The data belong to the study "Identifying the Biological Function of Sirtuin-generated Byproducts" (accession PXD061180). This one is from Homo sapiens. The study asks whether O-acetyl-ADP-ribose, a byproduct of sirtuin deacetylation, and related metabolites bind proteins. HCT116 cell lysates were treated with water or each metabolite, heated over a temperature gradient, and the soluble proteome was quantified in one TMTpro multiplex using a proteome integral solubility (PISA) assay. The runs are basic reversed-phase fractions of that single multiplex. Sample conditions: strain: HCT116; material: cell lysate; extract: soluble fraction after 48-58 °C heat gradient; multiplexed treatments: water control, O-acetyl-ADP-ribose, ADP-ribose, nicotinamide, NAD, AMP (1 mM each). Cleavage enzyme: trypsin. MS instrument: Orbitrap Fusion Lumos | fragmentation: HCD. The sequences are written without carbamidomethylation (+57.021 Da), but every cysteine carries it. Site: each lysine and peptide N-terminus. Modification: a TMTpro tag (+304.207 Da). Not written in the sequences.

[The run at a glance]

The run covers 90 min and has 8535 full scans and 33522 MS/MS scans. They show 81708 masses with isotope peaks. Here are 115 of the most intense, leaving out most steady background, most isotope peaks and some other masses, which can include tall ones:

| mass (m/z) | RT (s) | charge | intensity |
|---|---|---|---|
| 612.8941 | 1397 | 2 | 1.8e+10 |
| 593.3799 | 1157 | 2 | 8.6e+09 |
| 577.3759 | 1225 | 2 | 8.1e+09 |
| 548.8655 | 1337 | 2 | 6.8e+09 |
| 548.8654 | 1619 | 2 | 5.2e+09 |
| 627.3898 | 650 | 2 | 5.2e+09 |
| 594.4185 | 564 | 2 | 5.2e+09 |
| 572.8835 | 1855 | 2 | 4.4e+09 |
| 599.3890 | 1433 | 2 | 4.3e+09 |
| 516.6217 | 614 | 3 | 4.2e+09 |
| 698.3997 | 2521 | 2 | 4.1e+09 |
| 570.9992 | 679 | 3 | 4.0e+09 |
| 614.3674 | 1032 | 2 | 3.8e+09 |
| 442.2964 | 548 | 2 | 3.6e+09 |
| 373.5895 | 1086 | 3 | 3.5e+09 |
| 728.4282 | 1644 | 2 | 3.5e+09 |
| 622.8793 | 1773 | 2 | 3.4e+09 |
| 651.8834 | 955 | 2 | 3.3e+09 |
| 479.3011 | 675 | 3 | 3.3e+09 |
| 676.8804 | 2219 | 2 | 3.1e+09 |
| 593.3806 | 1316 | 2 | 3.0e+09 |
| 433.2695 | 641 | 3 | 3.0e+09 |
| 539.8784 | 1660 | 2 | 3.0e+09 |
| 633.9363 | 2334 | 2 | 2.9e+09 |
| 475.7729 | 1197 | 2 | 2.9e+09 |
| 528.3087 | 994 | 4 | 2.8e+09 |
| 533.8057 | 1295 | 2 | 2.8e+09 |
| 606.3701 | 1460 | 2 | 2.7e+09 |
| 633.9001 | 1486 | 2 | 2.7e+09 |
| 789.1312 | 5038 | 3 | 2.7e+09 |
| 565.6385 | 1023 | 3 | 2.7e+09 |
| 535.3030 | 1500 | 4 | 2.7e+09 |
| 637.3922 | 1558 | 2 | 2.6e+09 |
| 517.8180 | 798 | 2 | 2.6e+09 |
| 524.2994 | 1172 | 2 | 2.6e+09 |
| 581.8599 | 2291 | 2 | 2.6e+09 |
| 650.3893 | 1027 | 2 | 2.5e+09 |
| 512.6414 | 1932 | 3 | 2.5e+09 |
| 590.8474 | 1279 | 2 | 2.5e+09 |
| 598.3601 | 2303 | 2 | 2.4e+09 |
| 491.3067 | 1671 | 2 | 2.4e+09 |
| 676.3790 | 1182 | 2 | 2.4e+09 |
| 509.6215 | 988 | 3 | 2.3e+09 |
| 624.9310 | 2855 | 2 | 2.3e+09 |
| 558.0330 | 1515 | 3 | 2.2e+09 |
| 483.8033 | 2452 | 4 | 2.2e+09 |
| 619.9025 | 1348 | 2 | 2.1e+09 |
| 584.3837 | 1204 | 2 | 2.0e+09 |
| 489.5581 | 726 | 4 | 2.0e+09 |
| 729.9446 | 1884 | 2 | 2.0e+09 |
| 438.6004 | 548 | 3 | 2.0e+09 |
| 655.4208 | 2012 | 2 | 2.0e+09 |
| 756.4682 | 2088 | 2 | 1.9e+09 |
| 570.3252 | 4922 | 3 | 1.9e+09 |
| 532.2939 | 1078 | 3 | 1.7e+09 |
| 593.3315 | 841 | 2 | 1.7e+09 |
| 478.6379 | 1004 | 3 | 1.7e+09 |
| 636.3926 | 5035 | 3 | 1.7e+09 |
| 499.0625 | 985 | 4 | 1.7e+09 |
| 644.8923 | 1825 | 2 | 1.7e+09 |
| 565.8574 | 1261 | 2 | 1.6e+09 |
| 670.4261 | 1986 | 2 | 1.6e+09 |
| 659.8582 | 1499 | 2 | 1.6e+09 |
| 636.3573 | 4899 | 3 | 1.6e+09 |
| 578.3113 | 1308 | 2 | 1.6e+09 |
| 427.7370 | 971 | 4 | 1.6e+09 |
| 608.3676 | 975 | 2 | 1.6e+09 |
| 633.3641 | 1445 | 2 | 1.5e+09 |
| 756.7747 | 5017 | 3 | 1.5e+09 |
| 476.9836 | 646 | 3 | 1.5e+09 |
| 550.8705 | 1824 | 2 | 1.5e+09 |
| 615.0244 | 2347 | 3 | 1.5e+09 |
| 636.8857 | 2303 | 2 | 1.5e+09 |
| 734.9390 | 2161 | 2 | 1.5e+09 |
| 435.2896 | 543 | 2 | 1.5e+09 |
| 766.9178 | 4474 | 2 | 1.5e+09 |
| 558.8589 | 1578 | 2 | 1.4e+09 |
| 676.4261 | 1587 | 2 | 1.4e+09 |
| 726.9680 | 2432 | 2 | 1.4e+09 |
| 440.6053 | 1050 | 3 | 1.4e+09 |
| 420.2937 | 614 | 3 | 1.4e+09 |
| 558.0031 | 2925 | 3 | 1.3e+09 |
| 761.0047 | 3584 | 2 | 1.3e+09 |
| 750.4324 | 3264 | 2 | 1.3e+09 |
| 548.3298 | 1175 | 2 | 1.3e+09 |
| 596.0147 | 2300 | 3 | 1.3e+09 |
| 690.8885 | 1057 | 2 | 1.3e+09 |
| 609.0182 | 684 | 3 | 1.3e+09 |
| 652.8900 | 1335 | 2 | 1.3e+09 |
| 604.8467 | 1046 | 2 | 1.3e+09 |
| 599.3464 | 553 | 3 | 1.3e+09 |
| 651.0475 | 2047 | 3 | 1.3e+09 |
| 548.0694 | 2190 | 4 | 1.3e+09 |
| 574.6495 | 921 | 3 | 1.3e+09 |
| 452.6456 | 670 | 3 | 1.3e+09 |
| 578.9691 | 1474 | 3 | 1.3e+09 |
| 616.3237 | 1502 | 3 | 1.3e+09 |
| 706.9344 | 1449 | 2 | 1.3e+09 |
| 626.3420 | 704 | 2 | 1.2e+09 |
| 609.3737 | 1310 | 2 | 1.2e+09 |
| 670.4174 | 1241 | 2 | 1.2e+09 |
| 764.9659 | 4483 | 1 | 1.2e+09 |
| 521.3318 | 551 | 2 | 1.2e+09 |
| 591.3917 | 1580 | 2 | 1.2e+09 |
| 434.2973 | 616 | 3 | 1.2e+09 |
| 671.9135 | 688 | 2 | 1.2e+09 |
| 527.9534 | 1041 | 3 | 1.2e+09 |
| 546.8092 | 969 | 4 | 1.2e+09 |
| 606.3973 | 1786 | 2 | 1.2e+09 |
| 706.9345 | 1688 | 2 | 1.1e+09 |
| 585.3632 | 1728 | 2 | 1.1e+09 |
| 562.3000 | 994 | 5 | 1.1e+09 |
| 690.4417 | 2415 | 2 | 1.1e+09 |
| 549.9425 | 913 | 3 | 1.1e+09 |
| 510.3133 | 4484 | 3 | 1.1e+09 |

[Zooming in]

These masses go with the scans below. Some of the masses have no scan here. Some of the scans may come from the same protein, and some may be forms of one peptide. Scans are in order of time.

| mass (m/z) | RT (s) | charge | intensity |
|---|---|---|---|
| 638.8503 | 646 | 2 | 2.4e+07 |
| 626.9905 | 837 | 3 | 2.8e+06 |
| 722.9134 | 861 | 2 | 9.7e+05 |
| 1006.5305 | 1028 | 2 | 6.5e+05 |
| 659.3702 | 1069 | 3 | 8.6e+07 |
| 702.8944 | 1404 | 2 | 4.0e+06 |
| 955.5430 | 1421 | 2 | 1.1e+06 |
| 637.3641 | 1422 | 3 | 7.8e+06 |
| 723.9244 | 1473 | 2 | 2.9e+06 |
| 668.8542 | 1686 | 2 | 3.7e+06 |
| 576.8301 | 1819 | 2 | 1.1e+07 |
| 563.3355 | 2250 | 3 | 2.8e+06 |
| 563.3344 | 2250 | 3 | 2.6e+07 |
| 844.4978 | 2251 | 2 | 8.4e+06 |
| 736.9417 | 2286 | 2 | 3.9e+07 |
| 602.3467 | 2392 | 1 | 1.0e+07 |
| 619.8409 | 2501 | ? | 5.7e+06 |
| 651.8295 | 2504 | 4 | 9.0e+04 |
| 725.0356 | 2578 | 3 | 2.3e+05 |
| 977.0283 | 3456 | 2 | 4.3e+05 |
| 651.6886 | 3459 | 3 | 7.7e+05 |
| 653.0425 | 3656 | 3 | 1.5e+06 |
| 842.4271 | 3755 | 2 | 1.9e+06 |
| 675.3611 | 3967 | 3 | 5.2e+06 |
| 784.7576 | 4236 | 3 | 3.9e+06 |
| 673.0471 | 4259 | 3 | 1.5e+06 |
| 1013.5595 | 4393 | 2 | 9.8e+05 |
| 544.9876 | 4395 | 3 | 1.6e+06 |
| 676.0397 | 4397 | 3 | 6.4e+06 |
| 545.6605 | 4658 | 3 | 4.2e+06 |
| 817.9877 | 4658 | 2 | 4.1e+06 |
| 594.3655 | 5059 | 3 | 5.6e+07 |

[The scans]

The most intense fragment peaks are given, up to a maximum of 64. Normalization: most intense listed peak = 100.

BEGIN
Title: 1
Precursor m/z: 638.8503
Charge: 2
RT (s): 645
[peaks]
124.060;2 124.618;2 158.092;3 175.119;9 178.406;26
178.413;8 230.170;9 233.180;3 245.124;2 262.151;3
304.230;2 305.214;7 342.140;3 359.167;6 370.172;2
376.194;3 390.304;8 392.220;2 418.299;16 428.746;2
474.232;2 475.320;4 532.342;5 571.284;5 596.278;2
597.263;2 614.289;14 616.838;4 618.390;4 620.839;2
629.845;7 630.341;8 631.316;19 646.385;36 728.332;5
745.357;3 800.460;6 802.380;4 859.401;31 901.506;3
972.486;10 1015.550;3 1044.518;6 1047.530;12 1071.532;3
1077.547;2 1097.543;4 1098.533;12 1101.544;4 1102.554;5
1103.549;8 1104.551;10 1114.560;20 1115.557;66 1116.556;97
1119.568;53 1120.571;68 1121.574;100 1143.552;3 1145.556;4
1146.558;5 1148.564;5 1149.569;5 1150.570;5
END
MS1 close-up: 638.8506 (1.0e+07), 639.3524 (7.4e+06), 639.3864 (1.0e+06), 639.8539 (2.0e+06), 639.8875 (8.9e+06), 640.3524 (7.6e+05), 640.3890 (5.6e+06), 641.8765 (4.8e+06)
Matched peaks: 158.092 = y1-NH3; 175.119 = y1; 245.124 = y2-NH3; 262.151 = y2; 305.214 = whole tag; 359.167 = y3-NH3; 370.172 = internal NPGT; 376.194 = y3; 390.304 = a1; 418.299 = b1; 475.320 = b2; 532.342 = b3; 614.289 = y6-NH3; 618.390 = a4; 629.845 = prec-H2O²⁺; 630.341 = prec-NH3²⁺; 631.316 = y6; 646.385 = b4; 728.332 = y7-NH3; 745.357 = y7; 800.460 = b6; 802.380 = y8; 859.401 = y9; 901.506 = b7; 1015.550 = b8
Leading candidate: LGGNPGTNSR [confident]
From: SWI/SNF-related matrix-associated actin-dependent regulator of chromatin subfamily E member 1 (SMARCE1, Q969G3)

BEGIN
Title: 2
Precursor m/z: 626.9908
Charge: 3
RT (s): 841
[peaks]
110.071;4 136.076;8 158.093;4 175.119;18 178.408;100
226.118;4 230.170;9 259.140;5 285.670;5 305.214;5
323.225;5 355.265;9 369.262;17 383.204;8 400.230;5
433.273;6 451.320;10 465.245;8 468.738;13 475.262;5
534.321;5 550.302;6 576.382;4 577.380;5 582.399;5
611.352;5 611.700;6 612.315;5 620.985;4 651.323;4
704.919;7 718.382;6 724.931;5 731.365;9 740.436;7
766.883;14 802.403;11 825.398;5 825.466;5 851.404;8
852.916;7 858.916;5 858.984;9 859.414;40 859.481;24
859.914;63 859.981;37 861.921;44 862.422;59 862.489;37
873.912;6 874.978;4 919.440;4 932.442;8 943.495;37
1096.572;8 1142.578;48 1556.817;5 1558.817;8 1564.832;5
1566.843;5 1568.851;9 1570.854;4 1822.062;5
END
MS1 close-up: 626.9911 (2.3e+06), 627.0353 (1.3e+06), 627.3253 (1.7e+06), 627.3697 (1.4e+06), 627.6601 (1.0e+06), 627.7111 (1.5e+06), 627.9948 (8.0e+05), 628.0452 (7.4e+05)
Matched peaks: 158.093 = y1-NH3; 175.119 = y1; 259.140 = y2-NH3; 305.214 = whole tag; 400.230 = y4-H2O; 465.245 = b1; 468.738 = b4²⁺; 475.262 = y5; 550.302 = y12²⁺; 620.985 = prec-H2O³⁺; 651.323 = b2; 718.382 = y8; 731.365 = b11²⁺; 766.883 = b12²⁺; 802.403 = b13²⁺; 919.440 = b4-NH3; 943.495 = y11
Leading candidate: CWERPGAGSVGAATR [confident]
From: E3 ubiquitin-protein ligase TRIM7 (TRIM7, Q9C029)

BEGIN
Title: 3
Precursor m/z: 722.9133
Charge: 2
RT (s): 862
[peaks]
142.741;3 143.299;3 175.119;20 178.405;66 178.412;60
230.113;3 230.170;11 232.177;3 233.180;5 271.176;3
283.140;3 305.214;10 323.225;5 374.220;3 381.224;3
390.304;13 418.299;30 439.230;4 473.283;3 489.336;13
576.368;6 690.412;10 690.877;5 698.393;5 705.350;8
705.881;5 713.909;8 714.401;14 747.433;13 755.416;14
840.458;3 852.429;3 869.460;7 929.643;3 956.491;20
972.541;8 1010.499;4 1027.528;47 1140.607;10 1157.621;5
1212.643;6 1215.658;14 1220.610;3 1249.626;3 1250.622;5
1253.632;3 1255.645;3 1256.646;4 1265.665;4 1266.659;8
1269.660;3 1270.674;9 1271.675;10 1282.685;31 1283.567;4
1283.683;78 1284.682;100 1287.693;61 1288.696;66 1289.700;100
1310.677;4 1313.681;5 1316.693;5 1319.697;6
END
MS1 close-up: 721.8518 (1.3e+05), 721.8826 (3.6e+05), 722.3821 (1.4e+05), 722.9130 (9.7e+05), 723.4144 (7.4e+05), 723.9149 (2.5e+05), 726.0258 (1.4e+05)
Matched peaks: 175.119 = y1; 271.176 = y2-NH3; 283.140 = internal GPQ; 305.214 = whole tag; 390.304 = a1; 418.299 = b1; 473.283 = y4; 489.336 = b2; 576.368 = b3; 690.412 = b4; 698.393 = y6; 713.909 = prec-H2O²⁺; 714.401 = prec-NH3²⁺; 747.433 = b5; 755.416 = y7; 852.429 = y8-NH3; 869.460 = y8; 956.491 = y9; 972.541 = b7; 1010.499 = y10-NH3; 1027.528 = y10; 1140.607 = b9-NH3; 1157.621 = b9
Leading candidate: IASNGPQGQIR [confident]
From: Inactive tyrosine-protein kinase 7 (PTK7, Q13308)

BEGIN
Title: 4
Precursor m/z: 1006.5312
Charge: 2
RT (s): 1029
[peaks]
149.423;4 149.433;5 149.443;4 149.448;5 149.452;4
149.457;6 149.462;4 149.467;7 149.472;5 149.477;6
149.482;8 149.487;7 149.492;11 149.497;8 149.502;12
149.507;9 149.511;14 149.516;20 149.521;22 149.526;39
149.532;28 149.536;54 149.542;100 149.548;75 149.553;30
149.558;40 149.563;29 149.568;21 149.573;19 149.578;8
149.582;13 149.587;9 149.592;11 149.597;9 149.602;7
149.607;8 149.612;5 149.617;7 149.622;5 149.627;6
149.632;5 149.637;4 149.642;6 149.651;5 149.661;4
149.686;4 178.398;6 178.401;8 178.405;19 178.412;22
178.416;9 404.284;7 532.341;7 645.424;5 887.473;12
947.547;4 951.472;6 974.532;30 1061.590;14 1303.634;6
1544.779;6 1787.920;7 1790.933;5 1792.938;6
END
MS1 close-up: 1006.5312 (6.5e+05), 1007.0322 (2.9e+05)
Matched peaks: 404.284 = b1; 532.341 = b2; 645.424 = b3; 887.473 = y9-CH4SO; 947.547 = b6; 951.472 = y9; 974.532 = prec-CH4SO²⁺; 1061.590 = b7; 1303.634 = y13-CH4SO; 1544.779 = y15-CH4SO
Leading candidate: VQISSQNPPPSPM[Oxidation]PGR [fairly confident]
From: Protein TANC1 (TANC1, Q9C0D5)

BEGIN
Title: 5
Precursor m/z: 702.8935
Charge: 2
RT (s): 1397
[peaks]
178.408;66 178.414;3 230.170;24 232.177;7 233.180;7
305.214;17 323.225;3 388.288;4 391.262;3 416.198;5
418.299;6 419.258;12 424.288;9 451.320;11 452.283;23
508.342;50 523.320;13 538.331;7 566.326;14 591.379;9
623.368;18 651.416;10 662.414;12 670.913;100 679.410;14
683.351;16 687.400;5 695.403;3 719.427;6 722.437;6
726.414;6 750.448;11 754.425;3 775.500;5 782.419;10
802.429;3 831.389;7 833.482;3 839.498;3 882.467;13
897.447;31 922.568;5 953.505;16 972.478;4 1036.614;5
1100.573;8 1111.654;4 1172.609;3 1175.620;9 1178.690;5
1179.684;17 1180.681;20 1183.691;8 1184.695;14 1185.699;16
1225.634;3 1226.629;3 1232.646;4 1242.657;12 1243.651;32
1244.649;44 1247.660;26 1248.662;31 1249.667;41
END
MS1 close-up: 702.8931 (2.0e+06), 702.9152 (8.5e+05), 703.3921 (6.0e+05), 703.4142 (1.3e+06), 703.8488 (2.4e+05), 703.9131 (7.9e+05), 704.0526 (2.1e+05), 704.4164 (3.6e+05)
Matched peaks: 305.214 = whole tag; 424.288 = a1; 451.320 = y1; 452.283 = b1; 508.342 = y2; 523.320 = b2; 623.368 = y3; 683.351 = b3; 722.437 = y4; 754.425 = a4; 782.419 = b4; 882.467 = y5; 897.447 = b5; 953.505 = y6
Leading candidate: FACVDGK [confident]
From: Clathrin heavy chain 1 (CLTC, Q00610)

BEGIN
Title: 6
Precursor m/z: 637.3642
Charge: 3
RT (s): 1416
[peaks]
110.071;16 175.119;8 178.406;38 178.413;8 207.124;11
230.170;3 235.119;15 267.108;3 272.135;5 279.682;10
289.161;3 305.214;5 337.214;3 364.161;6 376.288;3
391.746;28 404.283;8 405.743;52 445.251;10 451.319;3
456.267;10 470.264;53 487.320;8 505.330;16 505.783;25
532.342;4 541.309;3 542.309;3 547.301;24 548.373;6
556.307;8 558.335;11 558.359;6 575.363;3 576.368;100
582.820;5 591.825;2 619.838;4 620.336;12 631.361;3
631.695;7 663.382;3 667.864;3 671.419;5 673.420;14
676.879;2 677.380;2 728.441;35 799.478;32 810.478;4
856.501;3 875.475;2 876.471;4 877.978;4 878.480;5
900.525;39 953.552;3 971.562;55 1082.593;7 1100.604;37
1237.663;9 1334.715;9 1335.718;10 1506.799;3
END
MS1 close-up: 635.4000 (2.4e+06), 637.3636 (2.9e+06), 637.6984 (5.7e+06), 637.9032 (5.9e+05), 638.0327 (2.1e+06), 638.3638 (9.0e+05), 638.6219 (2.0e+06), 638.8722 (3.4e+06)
Matched peaks: 110.071 = immonium H; 175.119 = y1; 207.124 = internal PH-CO; 235.119 = internal PH; 267.108 = internal HE; 272.135 = y2-NH3; 289.161 = y2; 305.214 = whole tag; 364.161 = internal PHE; 376.288 = a1; 404.283 = b1; 405.743 = b5²⁺; 445.251 = y4; 470.264 = b6²⁺; 487.320 = b2-H2O; 505.330 = b2; 505.783 = b7²⁺; 541.309 = y5-NH3; 547.301 = b8-H2O²⁺; 548.373 = a3; 556.307 = b8²⁺; 558.335 = y5; 558.359 = b3-H2O; 576.368 = b3; 582.820 = b9-H2O²⁺; 591.825 = b9²⁺; 620.336 = b10²⁺; 631.361 = prec-H2O³⁺; 631.695 = prec-NH3³⁺; 667.864 = y13²⁺; 671.419 = y6; 673.420 = b4; 676.879 = b11²⁺; 677.380 = b11²⁺ isotope; 728.441 = y7; 799.478 = y8; 810.478 = b5; 900.525 = y9; 953.552 = y10-H2O; 971.562 = y10; 1082.593 = y11-H2O; 1100.604 = y11; 1237.663 = y12; 1334.715 = y13; 1335.718 = y13 isotope; 1506.799 = y15
Leading candidate: VTAPHEATAGIIGVNR [confident]
From: Clathrin heavy chain 1 (CLTC, Q00610)

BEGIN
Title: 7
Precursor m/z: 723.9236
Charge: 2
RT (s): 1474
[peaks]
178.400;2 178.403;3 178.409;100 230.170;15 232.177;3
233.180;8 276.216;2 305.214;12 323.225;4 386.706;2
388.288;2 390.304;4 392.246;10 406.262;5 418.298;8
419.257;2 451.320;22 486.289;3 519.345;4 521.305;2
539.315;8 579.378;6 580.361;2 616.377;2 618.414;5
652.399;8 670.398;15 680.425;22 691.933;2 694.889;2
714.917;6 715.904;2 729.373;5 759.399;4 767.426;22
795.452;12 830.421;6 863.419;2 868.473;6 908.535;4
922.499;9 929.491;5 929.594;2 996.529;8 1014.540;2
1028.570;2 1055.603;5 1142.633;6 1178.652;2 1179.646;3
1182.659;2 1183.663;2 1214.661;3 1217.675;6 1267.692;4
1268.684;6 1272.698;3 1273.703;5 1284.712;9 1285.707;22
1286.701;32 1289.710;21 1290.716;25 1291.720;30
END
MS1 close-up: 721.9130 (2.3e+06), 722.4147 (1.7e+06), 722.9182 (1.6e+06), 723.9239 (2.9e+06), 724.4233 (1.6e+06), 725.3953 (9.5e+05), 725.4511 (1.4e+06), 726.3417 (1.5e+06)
Matched peaks: 305.214 = whole tag; 392.246 = b1; 451.320 = y1; 521.305 = b2-H2O; 539.315 = b2; 579.378 = y2; 652.399 = b3; 680.425 = y3; 714.917 = prec-H2O²⁺; 767.426 = b4; 795.452 = y4; 868.473 = b5; 908.535 = y5; 996.529 = b6; 1055.603 = y6
Leading candidate: SFIDTQK [confident]
From: DNA replication licensing factor MCM2 (MCM2, P49736)

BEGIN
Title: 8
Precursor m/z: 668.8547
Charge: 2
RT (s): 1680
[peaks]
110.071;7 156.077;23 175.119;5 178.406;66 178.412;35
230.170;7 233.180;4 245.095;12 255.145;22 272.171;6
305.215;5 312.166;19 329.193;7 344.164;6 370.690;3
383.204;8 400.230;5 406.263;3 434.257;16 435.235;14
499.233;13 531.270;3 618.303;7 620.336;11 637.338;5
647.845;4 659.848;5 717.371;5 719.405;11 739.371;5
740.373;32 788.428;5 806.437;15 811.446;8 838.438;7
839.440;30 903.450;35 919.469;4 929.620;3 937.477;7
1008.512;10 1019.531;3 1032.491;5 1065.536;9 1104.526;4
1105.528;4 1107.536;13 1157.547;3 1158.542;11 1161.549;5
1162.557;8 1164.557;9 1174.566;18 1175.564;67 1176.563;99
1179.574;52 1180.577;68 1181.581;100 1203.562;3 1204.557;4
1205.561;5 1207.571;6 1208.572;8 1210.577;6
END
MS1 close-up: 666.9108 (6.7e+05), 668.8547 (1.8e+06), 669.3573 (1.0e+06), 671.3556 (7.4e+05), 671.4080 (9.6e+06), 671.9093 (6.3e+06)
Matched peaks: 175.119 = y1; 255.145 = y2-NH3; 272.171 = y2; 305.215 = whole tag; 312.166 = y3-NH3; 329.193 = y3; 383.204 = y4-NH3; 400.230 = y4; 406.263 = a1; 434.257 = b1; 531.270 = y5; 618.303 = y6; 620.336 = b2; 659.848 = prec-H2O²⁺; 717.371 = y7; 719.405 = b3; 788.428 = b4-H2O; 806.437 = b4; 903.450 = y8; 919.469 = b5-H2O; 937.477 = b5; 1008.512 = b6; 1065.536 = b7
Leading candidate: EWVSMAGPR [confident]
From: DNA replication licensing factor MCM2 (MCM2, P49736)

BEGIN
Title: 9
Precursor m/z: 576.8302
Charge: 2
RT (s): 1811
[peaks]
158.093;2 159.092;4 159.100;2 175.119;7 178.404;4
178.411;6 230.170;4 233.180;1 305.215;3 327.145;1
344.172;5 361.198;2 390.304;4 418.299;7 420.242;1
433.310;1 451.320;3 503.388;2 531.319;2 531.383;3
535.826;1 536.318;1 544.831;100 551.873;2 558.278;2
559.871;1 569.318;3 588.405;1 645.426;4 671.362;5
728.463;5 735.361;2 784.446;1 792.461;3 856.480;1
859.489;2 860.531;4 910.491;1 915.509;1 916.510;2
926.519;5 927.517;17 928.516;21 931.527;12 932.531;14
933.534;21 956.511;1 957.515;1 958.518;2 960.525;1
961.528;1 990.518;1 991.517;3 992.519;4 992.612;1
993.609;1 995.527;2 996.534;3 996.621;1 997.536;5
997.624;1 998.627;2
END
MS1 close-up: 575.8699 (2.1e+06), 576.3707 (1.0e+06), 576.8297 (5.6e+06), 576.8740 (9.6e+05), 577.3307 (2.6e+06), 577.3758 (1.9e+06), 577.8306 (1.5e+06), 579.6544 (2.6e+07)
Matched peaks: 158.093 = y1-NH3; 159.092 = immonium W; 175.119 = y1; 305.215 = whole tag; 344.172 = y2-NH3; 361.198 = y2; 390.304 = a1; 418.299 = b1; 503.388 = a2; 531.383 = b2; 544.831 = prec-CH4SO²⁺; 558.278 = y5-CH4SO; 588.405 = b3; 645.426 = b4; 671.362 = y6-CH4SO; 728.463 = b5-CH4SO; 735.361 = y6; 792.461 = b5; 960.525 = b6-H2O; 961.528 = b6-H2O isotope
Leading candidate: IIGGM[Oxidation]WR [fairly confident]
From: SWI/SNF-related matrix-associated actin-dependent regulator of chromatin subfamily E member 1 (SMARCE1, Q969G3)

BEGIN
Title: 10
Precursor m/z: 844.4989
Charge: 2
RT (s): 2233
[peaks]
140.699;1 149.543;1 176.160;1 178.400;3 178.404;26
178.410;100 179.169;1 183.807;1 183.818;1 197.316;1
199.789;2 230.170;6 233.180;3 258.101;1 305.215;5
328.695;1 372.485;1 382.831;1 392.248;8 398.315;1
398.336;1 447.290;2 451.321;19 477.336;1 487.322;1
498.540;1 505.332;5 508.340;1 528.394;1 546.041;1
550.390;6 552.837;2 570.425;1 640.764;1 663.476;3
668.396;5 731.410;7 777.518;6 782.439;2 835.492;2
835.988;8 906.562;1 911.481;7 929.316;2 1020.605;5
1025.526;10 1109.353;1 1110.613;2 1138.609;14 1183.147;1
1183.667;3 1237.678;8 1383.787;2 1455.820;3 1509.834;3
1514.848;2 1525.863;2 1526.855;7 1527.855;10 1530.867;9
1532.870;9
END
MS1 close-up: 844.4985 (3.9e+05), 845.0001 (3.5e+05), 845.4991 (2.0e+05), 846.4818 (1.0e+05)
Matched peaks: 305.215 = whole tag; 392.248 = b1; 451.321 = y1; 477.336 = a2; 487.322 = b2-H2O; 505.332 = b2; 550.390 = y2; 663.476 = y3; 668.396 = b3; 777.518 = y4; 782.439 = b4; 835.492 = prec-H2O²⁺; 835.988 = prec-NH3²⁺; 906.562 = y5; 911.481 = b5; 1020.605 = y6; 1025.526 = b6; 1110.613 = a7; 1138.609 = b7; 1183.667 = y7; 1237.678 = b8
Leading candidate: SLYNENLVK [confident]
From: eIF5-mimic protein 2 (BZW1, Q7L1Q6)

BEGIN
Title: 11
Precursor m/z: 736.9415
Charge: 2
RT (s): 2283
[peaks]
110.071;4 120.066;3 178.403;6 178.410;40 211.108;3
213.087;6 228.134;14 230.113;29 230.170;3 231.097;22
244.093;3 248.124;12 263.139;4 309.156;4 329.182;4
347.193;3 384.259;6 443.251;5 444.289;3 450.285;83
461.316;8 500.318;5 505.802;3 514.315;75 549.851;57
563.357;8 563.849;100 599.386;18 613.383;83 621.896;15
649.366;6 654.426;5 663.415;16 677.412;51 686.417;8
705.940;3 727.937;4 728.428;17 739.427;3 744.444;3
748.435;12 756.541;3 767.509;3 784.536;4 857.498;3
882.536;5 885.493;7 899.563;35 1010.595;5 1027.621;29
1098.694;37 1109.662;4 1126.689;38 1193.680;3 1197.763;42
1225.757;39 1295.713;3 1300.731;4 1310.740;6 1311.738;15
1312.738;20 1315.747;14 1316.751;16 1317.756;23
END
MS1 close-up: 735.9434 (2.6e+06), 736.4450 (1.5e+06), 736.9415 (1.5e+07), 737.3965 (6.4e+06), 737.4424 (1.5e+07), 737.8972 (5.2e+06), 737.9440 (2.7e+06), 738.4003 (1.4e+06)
Matched peaks: 120.066 = y1; 228.134 = internal QV; 230.113 = y2-H2O; 231.097 = y2-NH3; 244.093 = internal DQ; 248.124 = y2; 329.182 = y3-H2O; 347.193 = y3; 450.285 = b5²⁺; 461.316 = b1; 505.802 = b6-NH3²⁺; 514.315 = b6²⁺; 563.849 = b7²⁺; 613.383 = b8²⁺; 654.426 = b3-NH3; 677.412 = b9²⁺; 727.937 = prec-H2O²⁺; 728.428 = prec-NH3²⁺; 756.541 = a4; 767.509 = b4-NH3; 784.536 = b4; 882.536 = b5-NH3; 899.563 = b5; 1010.595 = b6-NH3; 1027.621 = b6; 1098.694 = a7; 1109.662 = b7-NH3; 1126.689 = b7; 1197.763 = a8; 1225.757 = b8
Leading candidate: RPLIDQVVQT [confident]
From: Clathrin heavy chain 1 (CLTC, Q00610)

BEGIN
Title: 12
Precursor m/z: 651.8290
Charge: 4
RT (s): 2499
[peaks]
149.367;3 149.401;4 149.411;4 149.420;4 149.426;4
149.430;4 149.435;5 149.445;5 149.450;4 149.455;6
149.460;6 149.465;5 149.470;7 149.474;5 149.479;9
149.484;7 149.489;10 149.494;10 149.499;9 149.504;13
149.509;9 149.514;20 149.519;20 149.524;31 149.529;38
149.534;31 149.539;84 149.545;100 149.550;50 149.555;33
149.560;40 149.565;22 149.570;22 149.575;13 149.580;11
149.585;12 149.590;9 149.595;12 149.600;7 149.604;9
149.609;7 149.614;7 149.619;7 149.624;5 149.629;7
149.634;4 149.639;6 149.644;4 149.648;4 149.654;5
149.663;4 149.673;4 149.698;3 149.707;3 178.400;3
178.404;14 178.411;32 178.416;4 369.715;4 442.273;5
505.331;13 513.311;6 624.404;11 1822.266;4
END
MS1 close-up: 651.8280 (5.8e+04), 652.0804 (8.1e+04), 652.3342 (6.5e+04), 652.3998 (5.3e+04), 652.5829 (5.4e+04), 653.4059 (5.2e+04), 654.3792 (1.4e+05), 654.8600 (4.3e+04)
Matched peaks: no ion series assigned
Leading candidate: no peptide assigned

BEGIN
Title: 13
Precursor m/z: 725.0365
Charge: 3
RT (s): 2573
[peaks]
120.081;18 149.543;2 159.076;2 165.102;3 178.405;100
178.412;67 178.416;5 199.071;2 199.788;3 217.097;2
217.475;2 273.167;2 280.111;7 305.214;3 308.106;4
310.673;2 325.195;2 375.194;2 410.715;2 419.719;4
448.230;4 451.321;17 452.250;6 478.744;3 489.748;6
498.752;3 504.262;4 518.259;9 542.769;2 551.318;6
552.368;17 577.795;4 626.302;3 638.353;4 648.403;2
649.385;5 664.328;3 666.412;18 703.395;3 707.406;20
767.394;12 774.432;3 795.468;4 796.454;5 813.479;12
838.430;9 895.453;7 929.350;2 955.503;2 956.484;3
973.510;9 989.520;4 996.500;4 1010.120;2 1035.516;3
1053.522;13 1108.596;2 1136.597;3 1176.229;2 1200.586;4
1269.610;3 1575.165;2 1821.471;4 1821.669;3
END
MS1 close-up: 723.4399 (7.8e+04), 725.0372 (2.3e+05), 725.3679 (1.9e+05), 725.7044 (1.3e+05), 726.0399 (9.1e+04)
Matched peaks: 120.081 = immonium F; 305.214 = whole tag; 325.195 = y3-NH3²⁺; 451.321 = y1; 452.250 = b1; 478.744 = y5-NH3²⁺; 551.318 = b2; 552.368 = y2; 638.353 = b3; 648.403 = y3-H2O; 649.385 = y3-NH3; 666.412 = y3; 703.395 = b4-CH4SO; 767.394 = b4; 774.432 = b5-CH4SO; 795.468 = y4-H2O; 796.454 = y4-NH3; 813.479 = y4; 838.430 = b5; 895.453 = b6; 955.503 = y5-H2O; 956.484 = y5-NH3; 973.510 = y5; 989.520 = b8-CH4SO; 996.500 = b7; 1035.516 = b8-H2O; 1053.522 = b8; 1136.597 = b9-CH4SO; 1200.586 = b9
Leading candidate: M[Oxidation]VSEAGTGFCFNTK [confident]
From: Large ribosomal subunit protein bL33m (MRPL33, O75394)

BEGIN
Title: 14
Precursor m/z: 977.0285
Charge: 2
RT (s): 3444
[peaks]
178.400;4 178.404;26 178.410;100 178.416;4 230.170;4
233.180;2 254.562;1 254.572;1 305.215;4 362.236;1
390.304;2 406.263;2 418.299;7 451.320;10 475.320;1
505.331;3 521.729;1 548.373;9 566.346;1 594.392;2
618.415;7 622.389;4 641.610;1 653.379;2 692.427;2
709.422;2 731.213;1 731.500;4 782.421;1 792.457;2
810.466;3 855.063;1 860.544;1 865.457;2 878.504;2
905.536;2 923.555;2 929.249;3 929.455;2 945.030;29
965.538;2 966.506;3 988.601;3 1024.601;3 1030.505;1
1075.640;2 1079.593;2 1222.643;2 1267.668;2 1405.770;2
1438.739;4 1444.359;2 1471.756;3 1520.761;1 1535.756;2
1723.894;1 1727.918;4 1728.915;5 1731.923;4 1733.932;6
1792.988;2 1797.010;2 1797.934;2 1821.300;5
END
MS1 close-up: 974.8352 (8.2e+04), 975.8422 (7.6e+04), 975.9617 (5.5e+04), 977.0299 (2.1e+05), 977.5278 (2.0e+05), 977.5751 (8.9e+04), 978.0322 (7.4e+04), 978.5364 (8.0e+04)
Matched peaks: 305.215 = whole tag; 390.304 = a1; 418.299 = b1; 451.320 = y1; 475.320 = b2; 566.346 = y2; 594.392 = a3; 622.389 = b3; 653.379 = y3; 709.422 = b4; 782.421 = y4; 792.457 = b5-H2O; 810.466 = b5; 865.457 = y5-CH4SO; 905.536 = b6-H2O; 923.555 = b6; 929.455 = y5; 945.030 = prec-CH4SO²⁺; 966.506 = y6-CH4SO; 1024.601 = b7; 1030.505 = y6; 1079.593 = y7-CH4SO; 1267.668 = y9-CH4SO; 1438.739 = b11-CH4SO; 1471.756 = y11-CH4SO; 1535.756 = y11
Leading candidate: IGFSTLTM[Oxidation]ESDK [fairly confident]
From: Clathrin heavy chain 1 (CLTC, Q00610) (or a close relative)

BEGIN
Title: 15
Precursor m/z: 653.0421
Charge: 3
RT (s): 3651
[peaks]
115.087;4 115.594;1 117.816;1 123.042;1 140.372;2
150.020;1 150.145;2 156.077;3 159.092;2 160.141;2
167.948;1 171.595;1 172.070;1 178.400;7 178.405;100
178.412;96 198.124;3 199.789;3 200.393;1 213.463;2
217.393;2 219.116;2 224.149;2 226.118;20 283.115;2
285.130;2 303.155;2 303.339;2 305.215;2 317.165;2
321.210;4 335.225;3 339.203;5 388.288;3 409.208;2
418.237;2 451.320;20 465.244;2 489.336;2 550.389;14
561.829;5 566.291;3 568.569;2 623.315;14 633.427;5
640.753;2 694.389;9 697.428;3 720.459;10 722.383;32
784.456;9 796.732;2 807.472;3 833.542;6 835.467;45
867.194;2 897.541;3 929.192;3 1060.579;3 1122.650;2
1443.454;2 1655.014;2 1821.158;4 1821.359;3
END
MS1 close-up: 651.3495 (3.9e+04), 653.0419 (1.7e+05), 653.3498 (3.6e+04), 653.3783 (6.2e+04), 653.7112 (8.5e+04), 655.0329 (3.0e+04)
Matched peaks: 305.215 = whole tag; 339.203 = internal LPQ; 451.320 = y1; 465.244 = b1; 550.389 = y2; 561.829 = y7²⁺; 566.291 = b2; 623.315 = b3; 633.427 = y3-CH4SO; 694.389 = a4; 697.428 = y3; 720.459 = y4-CH4SO; 722.383 = b4; 784.456 = y4; 807.472 = a5; 833.542 = y5-CH4SO; 835.467 = b5; 897.541 = y5; 1060.579 = b7; 1122.650 = y7
Leading candidate: CTGVLPQLSM[Oxidation]VK [confident]
From: DNA replication licensing factor MCM2 (MCM2, P49736)

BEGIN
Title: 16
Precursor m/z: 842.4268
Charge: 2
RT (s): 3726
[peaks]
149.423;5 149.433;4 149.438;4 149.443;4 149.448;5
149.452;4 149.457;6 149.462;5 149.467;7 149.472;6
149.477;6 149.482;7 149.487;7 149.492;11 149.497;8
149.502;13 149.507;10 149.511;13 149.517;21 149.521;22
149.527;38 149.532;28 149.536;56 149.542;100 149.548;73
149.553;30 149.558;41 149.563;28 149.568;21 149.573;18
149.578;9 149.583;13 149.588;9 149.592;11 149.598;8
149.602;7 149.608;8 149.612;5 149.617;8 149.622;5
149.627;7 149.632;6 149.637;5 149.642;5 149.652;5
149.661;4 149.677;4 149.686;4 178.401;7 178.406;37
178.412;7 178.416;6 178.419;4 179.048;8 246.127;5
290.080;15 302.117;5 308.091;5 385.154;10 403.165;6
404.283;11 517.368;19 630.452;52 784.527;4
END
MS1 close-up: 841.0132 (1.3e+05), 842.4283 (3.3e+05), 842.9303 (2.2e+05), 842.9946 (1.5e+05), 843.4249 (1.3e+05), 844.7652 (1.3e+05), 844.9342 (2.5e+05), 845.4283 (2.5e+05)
Matched peaks: 179.048 = y1; 290.080 = y2-H2O; 308.091 = y2; 403.165 = y3-H2O; 404.283 = b1; 517.368 = b2; 630.452 = b3; 784.527 = b5
Leading candidate: VILPGM[Oxidation]TACIEC [tentative]
From: NEDD8-activating enzyme E1 catalytic subunit (UBA3, Q8TBC4), if the peptide is right

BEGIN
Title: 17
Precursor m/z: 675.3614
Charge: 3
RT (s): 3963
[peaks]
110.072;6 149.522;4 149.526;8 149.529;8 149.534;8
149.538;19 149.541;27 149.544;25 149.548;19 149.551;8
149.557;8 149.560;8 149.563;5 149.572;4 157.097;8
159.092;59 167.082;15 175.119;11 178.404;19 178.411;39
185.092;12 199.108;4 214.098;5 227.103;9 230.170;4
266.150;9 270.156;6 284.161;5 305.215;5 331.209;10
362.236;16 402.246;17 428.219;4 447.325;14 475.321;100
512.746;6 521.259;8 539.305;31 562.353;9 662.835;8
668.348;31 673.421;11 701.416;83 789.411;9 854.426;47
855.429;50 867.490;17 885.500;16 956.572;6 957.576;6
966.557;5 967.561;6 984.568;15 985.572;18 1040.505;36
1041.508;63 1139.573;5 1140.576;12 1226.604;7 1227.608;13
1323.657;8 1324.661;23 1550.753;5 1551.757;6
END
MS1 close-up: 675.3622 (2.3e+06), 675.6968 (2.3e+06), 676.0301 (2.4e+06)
Matched peaks: 110.072 = immonium H; 157.097 = internal GV; 159.092 = immonium W; 167.082 = internal PS-H2O; 175.119 = y1; 185.092 = internal PS; 199.108 = internal PE-CO; 227.103 = internal PE; 266.150 = internal PSV-H2O; 270.156 = y5²⁺; 284.161 = internal PSV; 305.215 = whole tag; 331.209 = y3; 362.236 = b1; 402.246 = y4; 447.325 = a2; 475.321 = b2; 539.305 = y5; 668.348 = y6; 673.421 = a4; 701.416 = b4; 854.426 = y7; 855.429 = y7 isotope; 867.490 = b6-H2O; 885.500 = b6; 956.572 = a7; 957.576 = a7 isotope; 966.557 = b7-H2O; 967.561 = b7-H2O isotope; 984.568 = b7; 985.572 = b7 isotope; 1040.505 = y8; 1139.573 = y9; 1226.604 = y10; 1323.657 = y11
Leading candidate: GLPEPSVWWEHAGVR [confident]
From: Inactive tyrosine-protein kinase 7 (PTK7, Q13308)

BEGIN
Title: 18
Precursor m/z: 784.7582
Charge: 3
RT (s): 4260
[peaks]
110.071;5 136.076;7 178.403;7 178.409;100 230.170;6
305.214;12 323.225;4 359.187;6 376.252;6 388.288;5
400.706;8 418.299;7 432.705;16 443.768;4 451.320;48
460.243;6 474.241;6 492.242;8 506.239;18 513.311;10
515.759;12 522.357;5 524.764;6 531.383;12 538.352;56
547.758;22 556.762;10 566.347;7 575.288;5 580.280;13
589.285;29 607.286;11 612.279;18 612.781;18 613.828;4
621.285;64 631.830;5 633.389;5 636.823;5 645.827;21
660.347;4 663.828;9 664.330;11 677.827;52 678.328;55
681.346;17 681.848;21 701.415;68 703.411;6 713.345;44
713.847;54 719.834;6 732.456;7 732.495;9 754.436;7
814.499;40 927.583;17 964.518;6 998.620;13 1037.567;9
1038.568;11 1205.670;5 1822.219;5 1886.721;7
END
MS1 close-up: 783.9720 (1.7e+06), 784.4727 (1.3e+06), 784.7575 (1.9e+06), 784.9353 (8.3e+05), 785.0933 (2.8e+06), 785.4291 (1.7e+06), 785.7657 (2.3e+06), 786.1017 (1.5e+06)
Matched peaks: 110.071 = immonium H; 136.076 = immonium Y; 305.214 = whole tag; 359.187 = b4²⁺; 376.252 = b1; 432.705 = b5²⁺; 451.320 = y1; 506.239 = b6²⁺; 513.311 = b2; 538.352 = y2; 547.758 = b7-H2O²⁺; 556.762 = b7²⁺; 612.279 = b8-H2O²⁺; 612.781 = b8-H2O²⁺ isotope; 621.285 = b8²⁺; 660.347 = b3; 677.827 = b9²⁺; 678.328 = b9²⁺ isotope; 701.415 = y3; 713.345 = b10²⁺; 713.847 = b10²⁺ isotope; 814.499 = y4; 927.583 = y5; 998.620 = y6
Leading candidate: AHM[Oxidation]GM[Oxidation]FTELAILYSK [confident]
From: Clathrin heavy chain 1 (CLTC, Q00610) (or a close relative)

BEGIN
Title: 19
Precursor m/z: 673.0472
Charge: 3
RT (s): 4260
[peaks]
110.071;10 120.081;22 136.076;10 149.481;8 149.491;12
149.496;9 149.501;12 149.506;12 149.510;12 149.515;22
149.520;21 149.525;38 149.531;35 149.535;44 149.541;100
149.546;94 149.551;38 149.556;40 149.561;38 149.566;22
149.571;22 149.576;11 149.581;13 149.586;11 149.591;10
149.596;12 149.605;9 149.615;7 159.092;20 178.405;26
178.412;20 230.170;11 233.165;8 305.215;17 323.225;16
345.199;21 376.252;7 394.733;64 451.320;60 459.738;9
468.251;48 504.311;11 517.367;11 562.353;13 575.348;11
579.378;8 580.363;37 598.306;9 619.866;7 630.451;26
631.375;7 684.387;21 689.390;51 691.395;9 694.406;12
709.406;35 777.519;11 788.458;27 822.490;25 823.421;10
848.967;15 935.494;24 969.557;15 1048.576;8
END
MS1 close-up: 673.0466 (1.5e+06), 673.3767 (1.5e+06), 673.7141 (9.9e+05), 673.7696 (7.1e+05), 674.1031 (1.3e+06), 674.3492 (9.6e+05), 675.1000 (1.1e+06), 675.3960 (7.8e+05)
Matched peaks: 120.081 = immonium F; 305.215 = whole tag; 376.252 = b1; 451.320 = y1; 504.311 = b2; 562.353 = y2-H2O; 575.348 = b3; 580.363 = y2; 689.390 = b4; 691.395 = y3-H2O; 709.406 = y3; 788.458 = b5; 822.490 = y4; 935.494 = b6; 969.557 = y5; 1048.576 = b7
Leading candidate: AQANVM[Oxidation]LFLEEK [confident]
From: Tripartite motif-containing protein 16-like protein (TRIM16L, Q309B1) (or a close relative)

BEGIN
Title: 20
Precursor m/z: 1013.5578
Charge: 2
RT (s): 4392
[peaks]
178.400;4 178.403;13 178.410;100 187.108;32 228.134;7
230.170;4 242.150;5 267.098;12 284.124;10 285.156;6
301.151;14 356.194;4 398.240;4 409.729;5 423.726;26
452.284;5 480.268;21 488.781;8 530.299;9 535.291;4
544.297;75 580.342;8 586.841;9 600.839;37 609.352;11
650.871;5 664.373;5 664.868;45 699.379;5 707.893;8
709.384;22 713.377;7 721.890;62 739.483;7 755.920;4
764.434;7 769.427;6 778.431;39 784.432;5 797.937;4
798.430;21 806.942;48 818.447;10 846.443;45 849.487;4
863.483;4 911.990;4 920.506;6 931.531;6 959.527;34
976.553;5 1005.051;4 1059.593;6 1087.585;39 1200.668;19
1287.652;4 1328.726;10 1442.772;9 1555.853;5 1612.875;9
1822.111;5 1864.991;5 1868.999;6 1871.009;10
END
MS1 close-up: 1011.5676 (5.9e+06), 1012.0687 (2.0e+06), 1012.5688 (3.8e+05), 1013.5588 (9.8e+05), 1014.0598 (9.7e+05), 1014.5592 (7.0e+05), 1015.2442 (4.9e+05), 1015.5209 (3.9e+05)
Matched peaks: 187.108 = y2; 228.134 = internal NL; 242.150 = internal LQ; 284.124 = y3-NH3; 285.156 = internal NLG; 301.151 = y3; 356.194 = internal LQN; 398.240 = internal NLGI; 452.284 = b1; 580.342 = b2; 600.839 = b7²⁺; 664.868 = b8²⁺; 709.384 = b3; 713.377 = b9-NH3²⁺; 721.890 = b9²⁺; 769.427 = b10-H2O²⁺; 778.431 = b10²⁺; 797.937 = b11-H2O²⁺; 798.430 = b11-NH3²⁺; 806.942 = b11²⁺; 818.447 = a4; 846.443 = b4; 863.483 = b12²⁺; 911.990 = b13-NH3²⁺; 920.506 = b13²⁺; 931.531 = a5; 959.527 = b5; 1005.051 = prec-NH3²⁺; 1059.593 = a6; 1087.585 = b6; 1200.668 = b7; 1328.726 = b8; 1442.772 = b9; 1555.853 = b10; 1612.875 = b11
Leading candidate: FQEHLQLQNLGINPA [confident]
From: Clathrin heavy chain 1 (CLTC, Q00610)

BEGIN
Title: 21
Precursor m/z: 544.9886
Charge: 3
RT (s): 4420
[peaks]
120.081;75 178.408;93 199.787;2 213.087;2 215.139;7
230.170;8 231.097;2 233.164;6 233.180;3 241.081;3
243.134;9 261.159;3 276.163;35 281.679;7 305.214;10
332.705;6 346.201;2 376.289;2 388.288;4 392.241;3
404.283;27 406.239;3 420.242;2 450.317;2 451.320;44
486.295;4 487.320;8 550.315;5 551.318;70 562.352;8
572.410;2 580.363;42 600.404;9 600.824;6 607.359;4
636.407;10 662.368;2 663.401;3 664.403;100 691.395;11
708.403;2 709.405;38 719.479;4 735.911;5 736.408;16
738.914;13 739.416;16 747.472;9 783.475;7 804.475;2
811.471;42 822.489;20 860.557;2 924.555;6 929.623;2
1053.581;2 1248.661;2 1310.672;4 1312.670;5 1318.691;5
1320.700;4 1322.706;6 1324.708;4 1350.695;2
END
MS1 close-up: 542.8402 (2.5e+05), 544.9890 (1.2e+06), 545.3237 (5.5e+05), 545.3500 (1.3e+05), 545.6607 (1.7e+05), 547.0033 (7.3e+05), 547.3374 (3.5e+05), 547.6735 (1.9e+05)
Compared with scan 19, the neutral mass is about 384.18 Da lighter. Recurring here: scan 19's y1, y2, y3 and y4. Moved by the same mass: that scan's b5 to 404.283 (b1 here), b6 to 551.318 (b2 here), b7 to 664.403 (b3 here).
Matched peaks: 120.081 = immonium F; 215.139 = internal LE-CO; 233.164 = internal LF-CO; 243.134 = internal LE; 261.159 = internal LF; 281.679 = y2-H2O²⁺; 305.214 = whole tag; 346.201 = y3-H2O²⁺; 376.289 = a1; 404.283 = b1; 451.320 = y1; 487.320 = b2-CH4SO; 551.318 = b2; 562.352 = y2-H2O; 580.363 = y2; 600.404 = b3-CH4SO; 636.407 = a3; 664.403 = b3; 691.395 = y3-H2O; 709.405 = y3; 747.472 = b4-CH4SO; 783.475 = a4; 804.475 = y4-H2O; 811.471 = b4; 822.489 = y4; 860.557 = b5-CH4SO; 924.555 = b5
Leading candidate: VM[Oxidation]LFLEEK [confident]
From: Tripartite motif-containing protein 16-like protein (TRIM16L, Q309B1) (or a close relative)

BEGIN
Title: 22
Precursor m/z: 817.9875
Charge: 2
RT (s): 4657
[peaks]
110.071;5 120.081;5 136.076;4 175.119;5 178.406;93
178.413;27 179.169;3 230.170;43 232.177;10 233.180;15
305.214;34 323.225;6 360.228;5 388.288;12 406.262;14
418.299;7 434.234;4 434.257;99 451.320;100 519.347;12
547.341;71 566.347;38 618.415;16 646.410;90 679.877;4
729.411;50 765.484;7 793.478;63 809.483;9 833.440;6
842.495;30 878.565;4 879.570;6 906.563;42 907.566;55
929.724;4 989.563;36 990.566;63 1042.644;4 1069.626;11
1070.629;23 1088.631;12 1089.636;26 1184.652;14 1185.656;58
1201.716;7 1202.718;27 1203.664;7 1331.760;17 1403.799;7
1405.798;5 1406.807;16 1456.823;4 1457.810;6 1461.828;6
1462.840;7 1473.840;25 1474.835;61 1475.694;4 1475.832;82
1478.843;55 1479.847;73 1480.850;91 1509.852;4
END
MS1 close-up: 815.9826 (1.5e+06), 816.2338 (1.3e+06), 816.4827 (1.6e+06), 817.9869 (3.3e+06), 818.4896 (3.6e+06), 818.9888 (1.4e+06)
Matched peaks: 120.081 = immonium F; 136.076 = immonium Y; 305.214 = whole tag; 360.228 = internal LVF; 406.262 = a1; 434.257 = b1; 451.320 = y1; 519.347 = a2; 547.341 = b2; 566.347 = y2; 618.415 = a3; 646.410 = b3; 729.411 = y3; 765.484 = a4; 793.478 = b4; 842.495 = y4; 878.565 = a5; 906.563 = b5; 989.563 = y5; 1069.626 = b6; 1070.629 = y6-H2O; 1088.631 = y6; 1184.652 = b7; 1201.716 = y7
Leading candidate: ELVFLYDK [confident]
From: Clathrin heavy chain 1 (CLTC, Q00610) (or a close relative)

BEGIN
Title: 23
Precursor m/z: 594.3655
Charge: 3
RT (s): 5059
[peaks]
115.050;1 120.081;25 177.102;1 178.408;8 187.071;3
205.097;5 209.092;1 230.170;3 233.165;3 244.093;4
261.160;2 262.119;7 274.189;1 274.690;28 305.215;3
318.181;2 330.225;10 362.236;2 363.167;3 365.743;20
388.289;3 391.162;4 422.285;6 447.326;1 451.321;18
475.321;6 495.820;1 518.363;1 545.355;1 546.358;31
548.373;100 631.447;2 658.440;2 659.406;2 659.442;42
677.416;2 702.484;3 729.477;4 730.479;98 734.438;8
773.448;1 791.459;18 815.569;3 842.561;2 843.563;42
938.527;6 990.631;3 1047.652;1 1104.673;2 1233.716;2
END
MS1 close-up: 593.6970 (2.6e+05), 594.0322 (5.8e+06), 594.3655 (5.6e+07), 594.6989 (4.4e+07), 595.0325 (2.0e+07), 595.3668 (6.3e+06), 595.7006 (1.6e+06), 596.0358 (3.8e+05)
Matched peaks: 115.050 = internal GG; 120.081 = immonium F; 177.102 = internal FG-CO; 187.071 = internal GE; 205.097 = internal FG; 233.165 = internal LF-CO; 244.093 = internal GGE; 261.160 = internal LF; 262.119 = internal FGG; 274.690 = y2²⁺; 305.215 = whole tag; 318.181 = internal LFG; 362.236 = b1; 391.162 = internal FGGE; 447.326 = a2; 451.321 = y1; 475.321 = b2; 518.363 = a3; 546.358 = b3; 548.373 = y2; 631.447 = a4; 659.406 = y3-H2O; 659.442 = b4; 677.416 = y3; 702.484 = a5; 730.479 = b5; 734.438 = y4; 773.448 = y5-H2O; 791.459 = y5; 815.569 = a6; 843.563 = b6; 938.527 = y6; 990.631 = b7; 1047.652 = b8; 1104.673 = b9; 1233.716 = b10
Leading candidate: GLALALFGGEPK [confident]
From: DNA replication licensing factor MCM2 (MCM2, P49736)

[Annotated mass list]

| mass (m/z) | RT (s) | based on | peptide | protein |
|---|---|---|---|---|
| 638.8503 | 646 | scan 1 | LGGNPGTNSR | SMARCE1 |
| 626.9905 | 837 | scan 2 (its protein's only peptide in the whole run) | CWERPGAGSVGAATR | TRIM7 (rests on one peptide) |
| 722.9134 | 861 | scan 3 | IASNGPQGQIR | PTK7 |
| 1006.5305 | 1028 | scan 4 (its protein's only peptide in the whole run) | VQISSQNPPPSPM[Oxidation]PGR | TANC1 (rests on one peptide) |
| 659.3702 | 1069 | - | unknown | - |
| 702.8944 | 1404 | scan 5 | FACVDGK | CLTC |
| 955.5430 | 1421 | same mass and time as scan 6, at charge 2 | VTAPHEATAGIIGVNR | CLTC |
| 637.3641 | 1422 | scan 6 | VTAPHEATAGIIGVNR | CLTC |
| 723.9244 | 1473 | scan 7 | SFIDTQK | MCM2 |
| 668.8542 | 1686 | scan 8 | EWVSMAGPR | MCM2 |
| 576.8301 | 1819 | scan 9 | IIGGM[Oxidation]WR | SMARCE1 |
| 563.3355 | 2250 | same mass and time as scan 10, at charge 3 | SLYNENLVK | BZW1 |
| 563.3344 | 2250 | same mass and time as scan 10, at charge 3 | SLYNENLVK | BZW1 |
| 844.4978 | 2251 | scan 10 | SLYNENLVK | BZW1 |
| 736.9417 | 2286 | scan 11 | RPLIDQVVQT | CLTC |
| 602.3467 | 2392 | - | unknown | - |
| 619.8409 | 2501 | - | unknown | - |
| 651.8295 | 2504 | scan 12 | unknown | - |
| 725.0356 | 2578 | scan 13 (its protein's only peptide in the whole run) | M[Oxidation]VSEAGTGFCFNTK | MRPL33 (rests on one peptide) |
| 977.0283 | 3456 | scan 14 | IGFSTLTM[Oxidation]ESDK | CLTC (or a close relative) |
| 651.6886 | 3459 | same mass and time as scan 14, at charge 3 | IGFSTLTM[Oxidation]ESDK | CLTC (or a close relative) |
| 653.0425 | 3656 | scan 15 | CTGVLPQLSM[Oxidation]VK | MCM2 |
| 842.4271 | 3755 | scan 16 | VILPGM[Oxidation]TACIEC (uncertain) | UBA3, if the peptide is right |
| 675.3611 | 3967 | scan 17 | GLPEPSVWWEHAGVR | PTK7 |
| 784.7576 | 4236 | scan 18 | AHM[Oxidation]GM[Oxidation]FTELAILYSK | CLTC (or a close relative) |
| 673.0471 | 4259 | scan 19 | AQANVM[Oxidation]LFLEEK | TRIM16L (or a close relative) |
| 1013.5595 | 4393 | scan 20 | FQEHLQLQNLGINPA | CLTC |
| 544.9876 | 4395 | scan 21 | VM[Oxidation]LFLEEK | TRIM16L (or a close relative) |
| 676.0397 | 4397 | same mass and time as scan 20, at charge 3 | FQEHLQLQNLGINPA | CLTC |
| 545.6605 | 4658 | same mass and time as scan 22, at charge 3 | ELVFLYDK | CLTC (or a close relative) |
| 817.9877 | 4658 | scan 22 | ELVFLYDK | CLTC (or a close relative) |
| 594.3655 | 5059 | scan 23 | GLALALFGGEPK | MCM2 |

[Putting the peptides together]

- Scans 1 and 9: 2 peptides of SWI/SNF-related matrix-associated actin-dependent regulator of chromatin subfamily E member 1 (SMARCE1, Q969G3). These scans cover residues 41-50 and 99-105 of its 411 residues.
- Scans 3 and 17: 2 peptides of Inactive tyrosine-protein kinase 7 (PTK7, Q13308). These scans cover residues 348-362 and 571-581 of its 1070 residues.
- Scans 5, 6, 11, 14, 18, 20 and 22: 7 peptides of Clathrin heavy chain 1 (CLTC, Q00610). These scans cover residues 9-23, 25-36, 305-320, 968-977, 1258-1264, 1312-1326 and 1360-1367 of its 1675 residues. 3 of the peptides could also come from a close relative.
- Scans 7, 8, 15 and 23: 4 peptides of DNA replication licensing factor MCM2 (MCM2, P49736). These scans cover residues 184-192, 315-326, 494-505 and 801-807 of its 904 residues.
- Scans 19 and 21: 2 peptides of Tripartite motif-containing protein 16-like protein (TRIM16L, Q309B1). These scans cover residues 13-24 of its 348 residues. Each could also come from a close relative.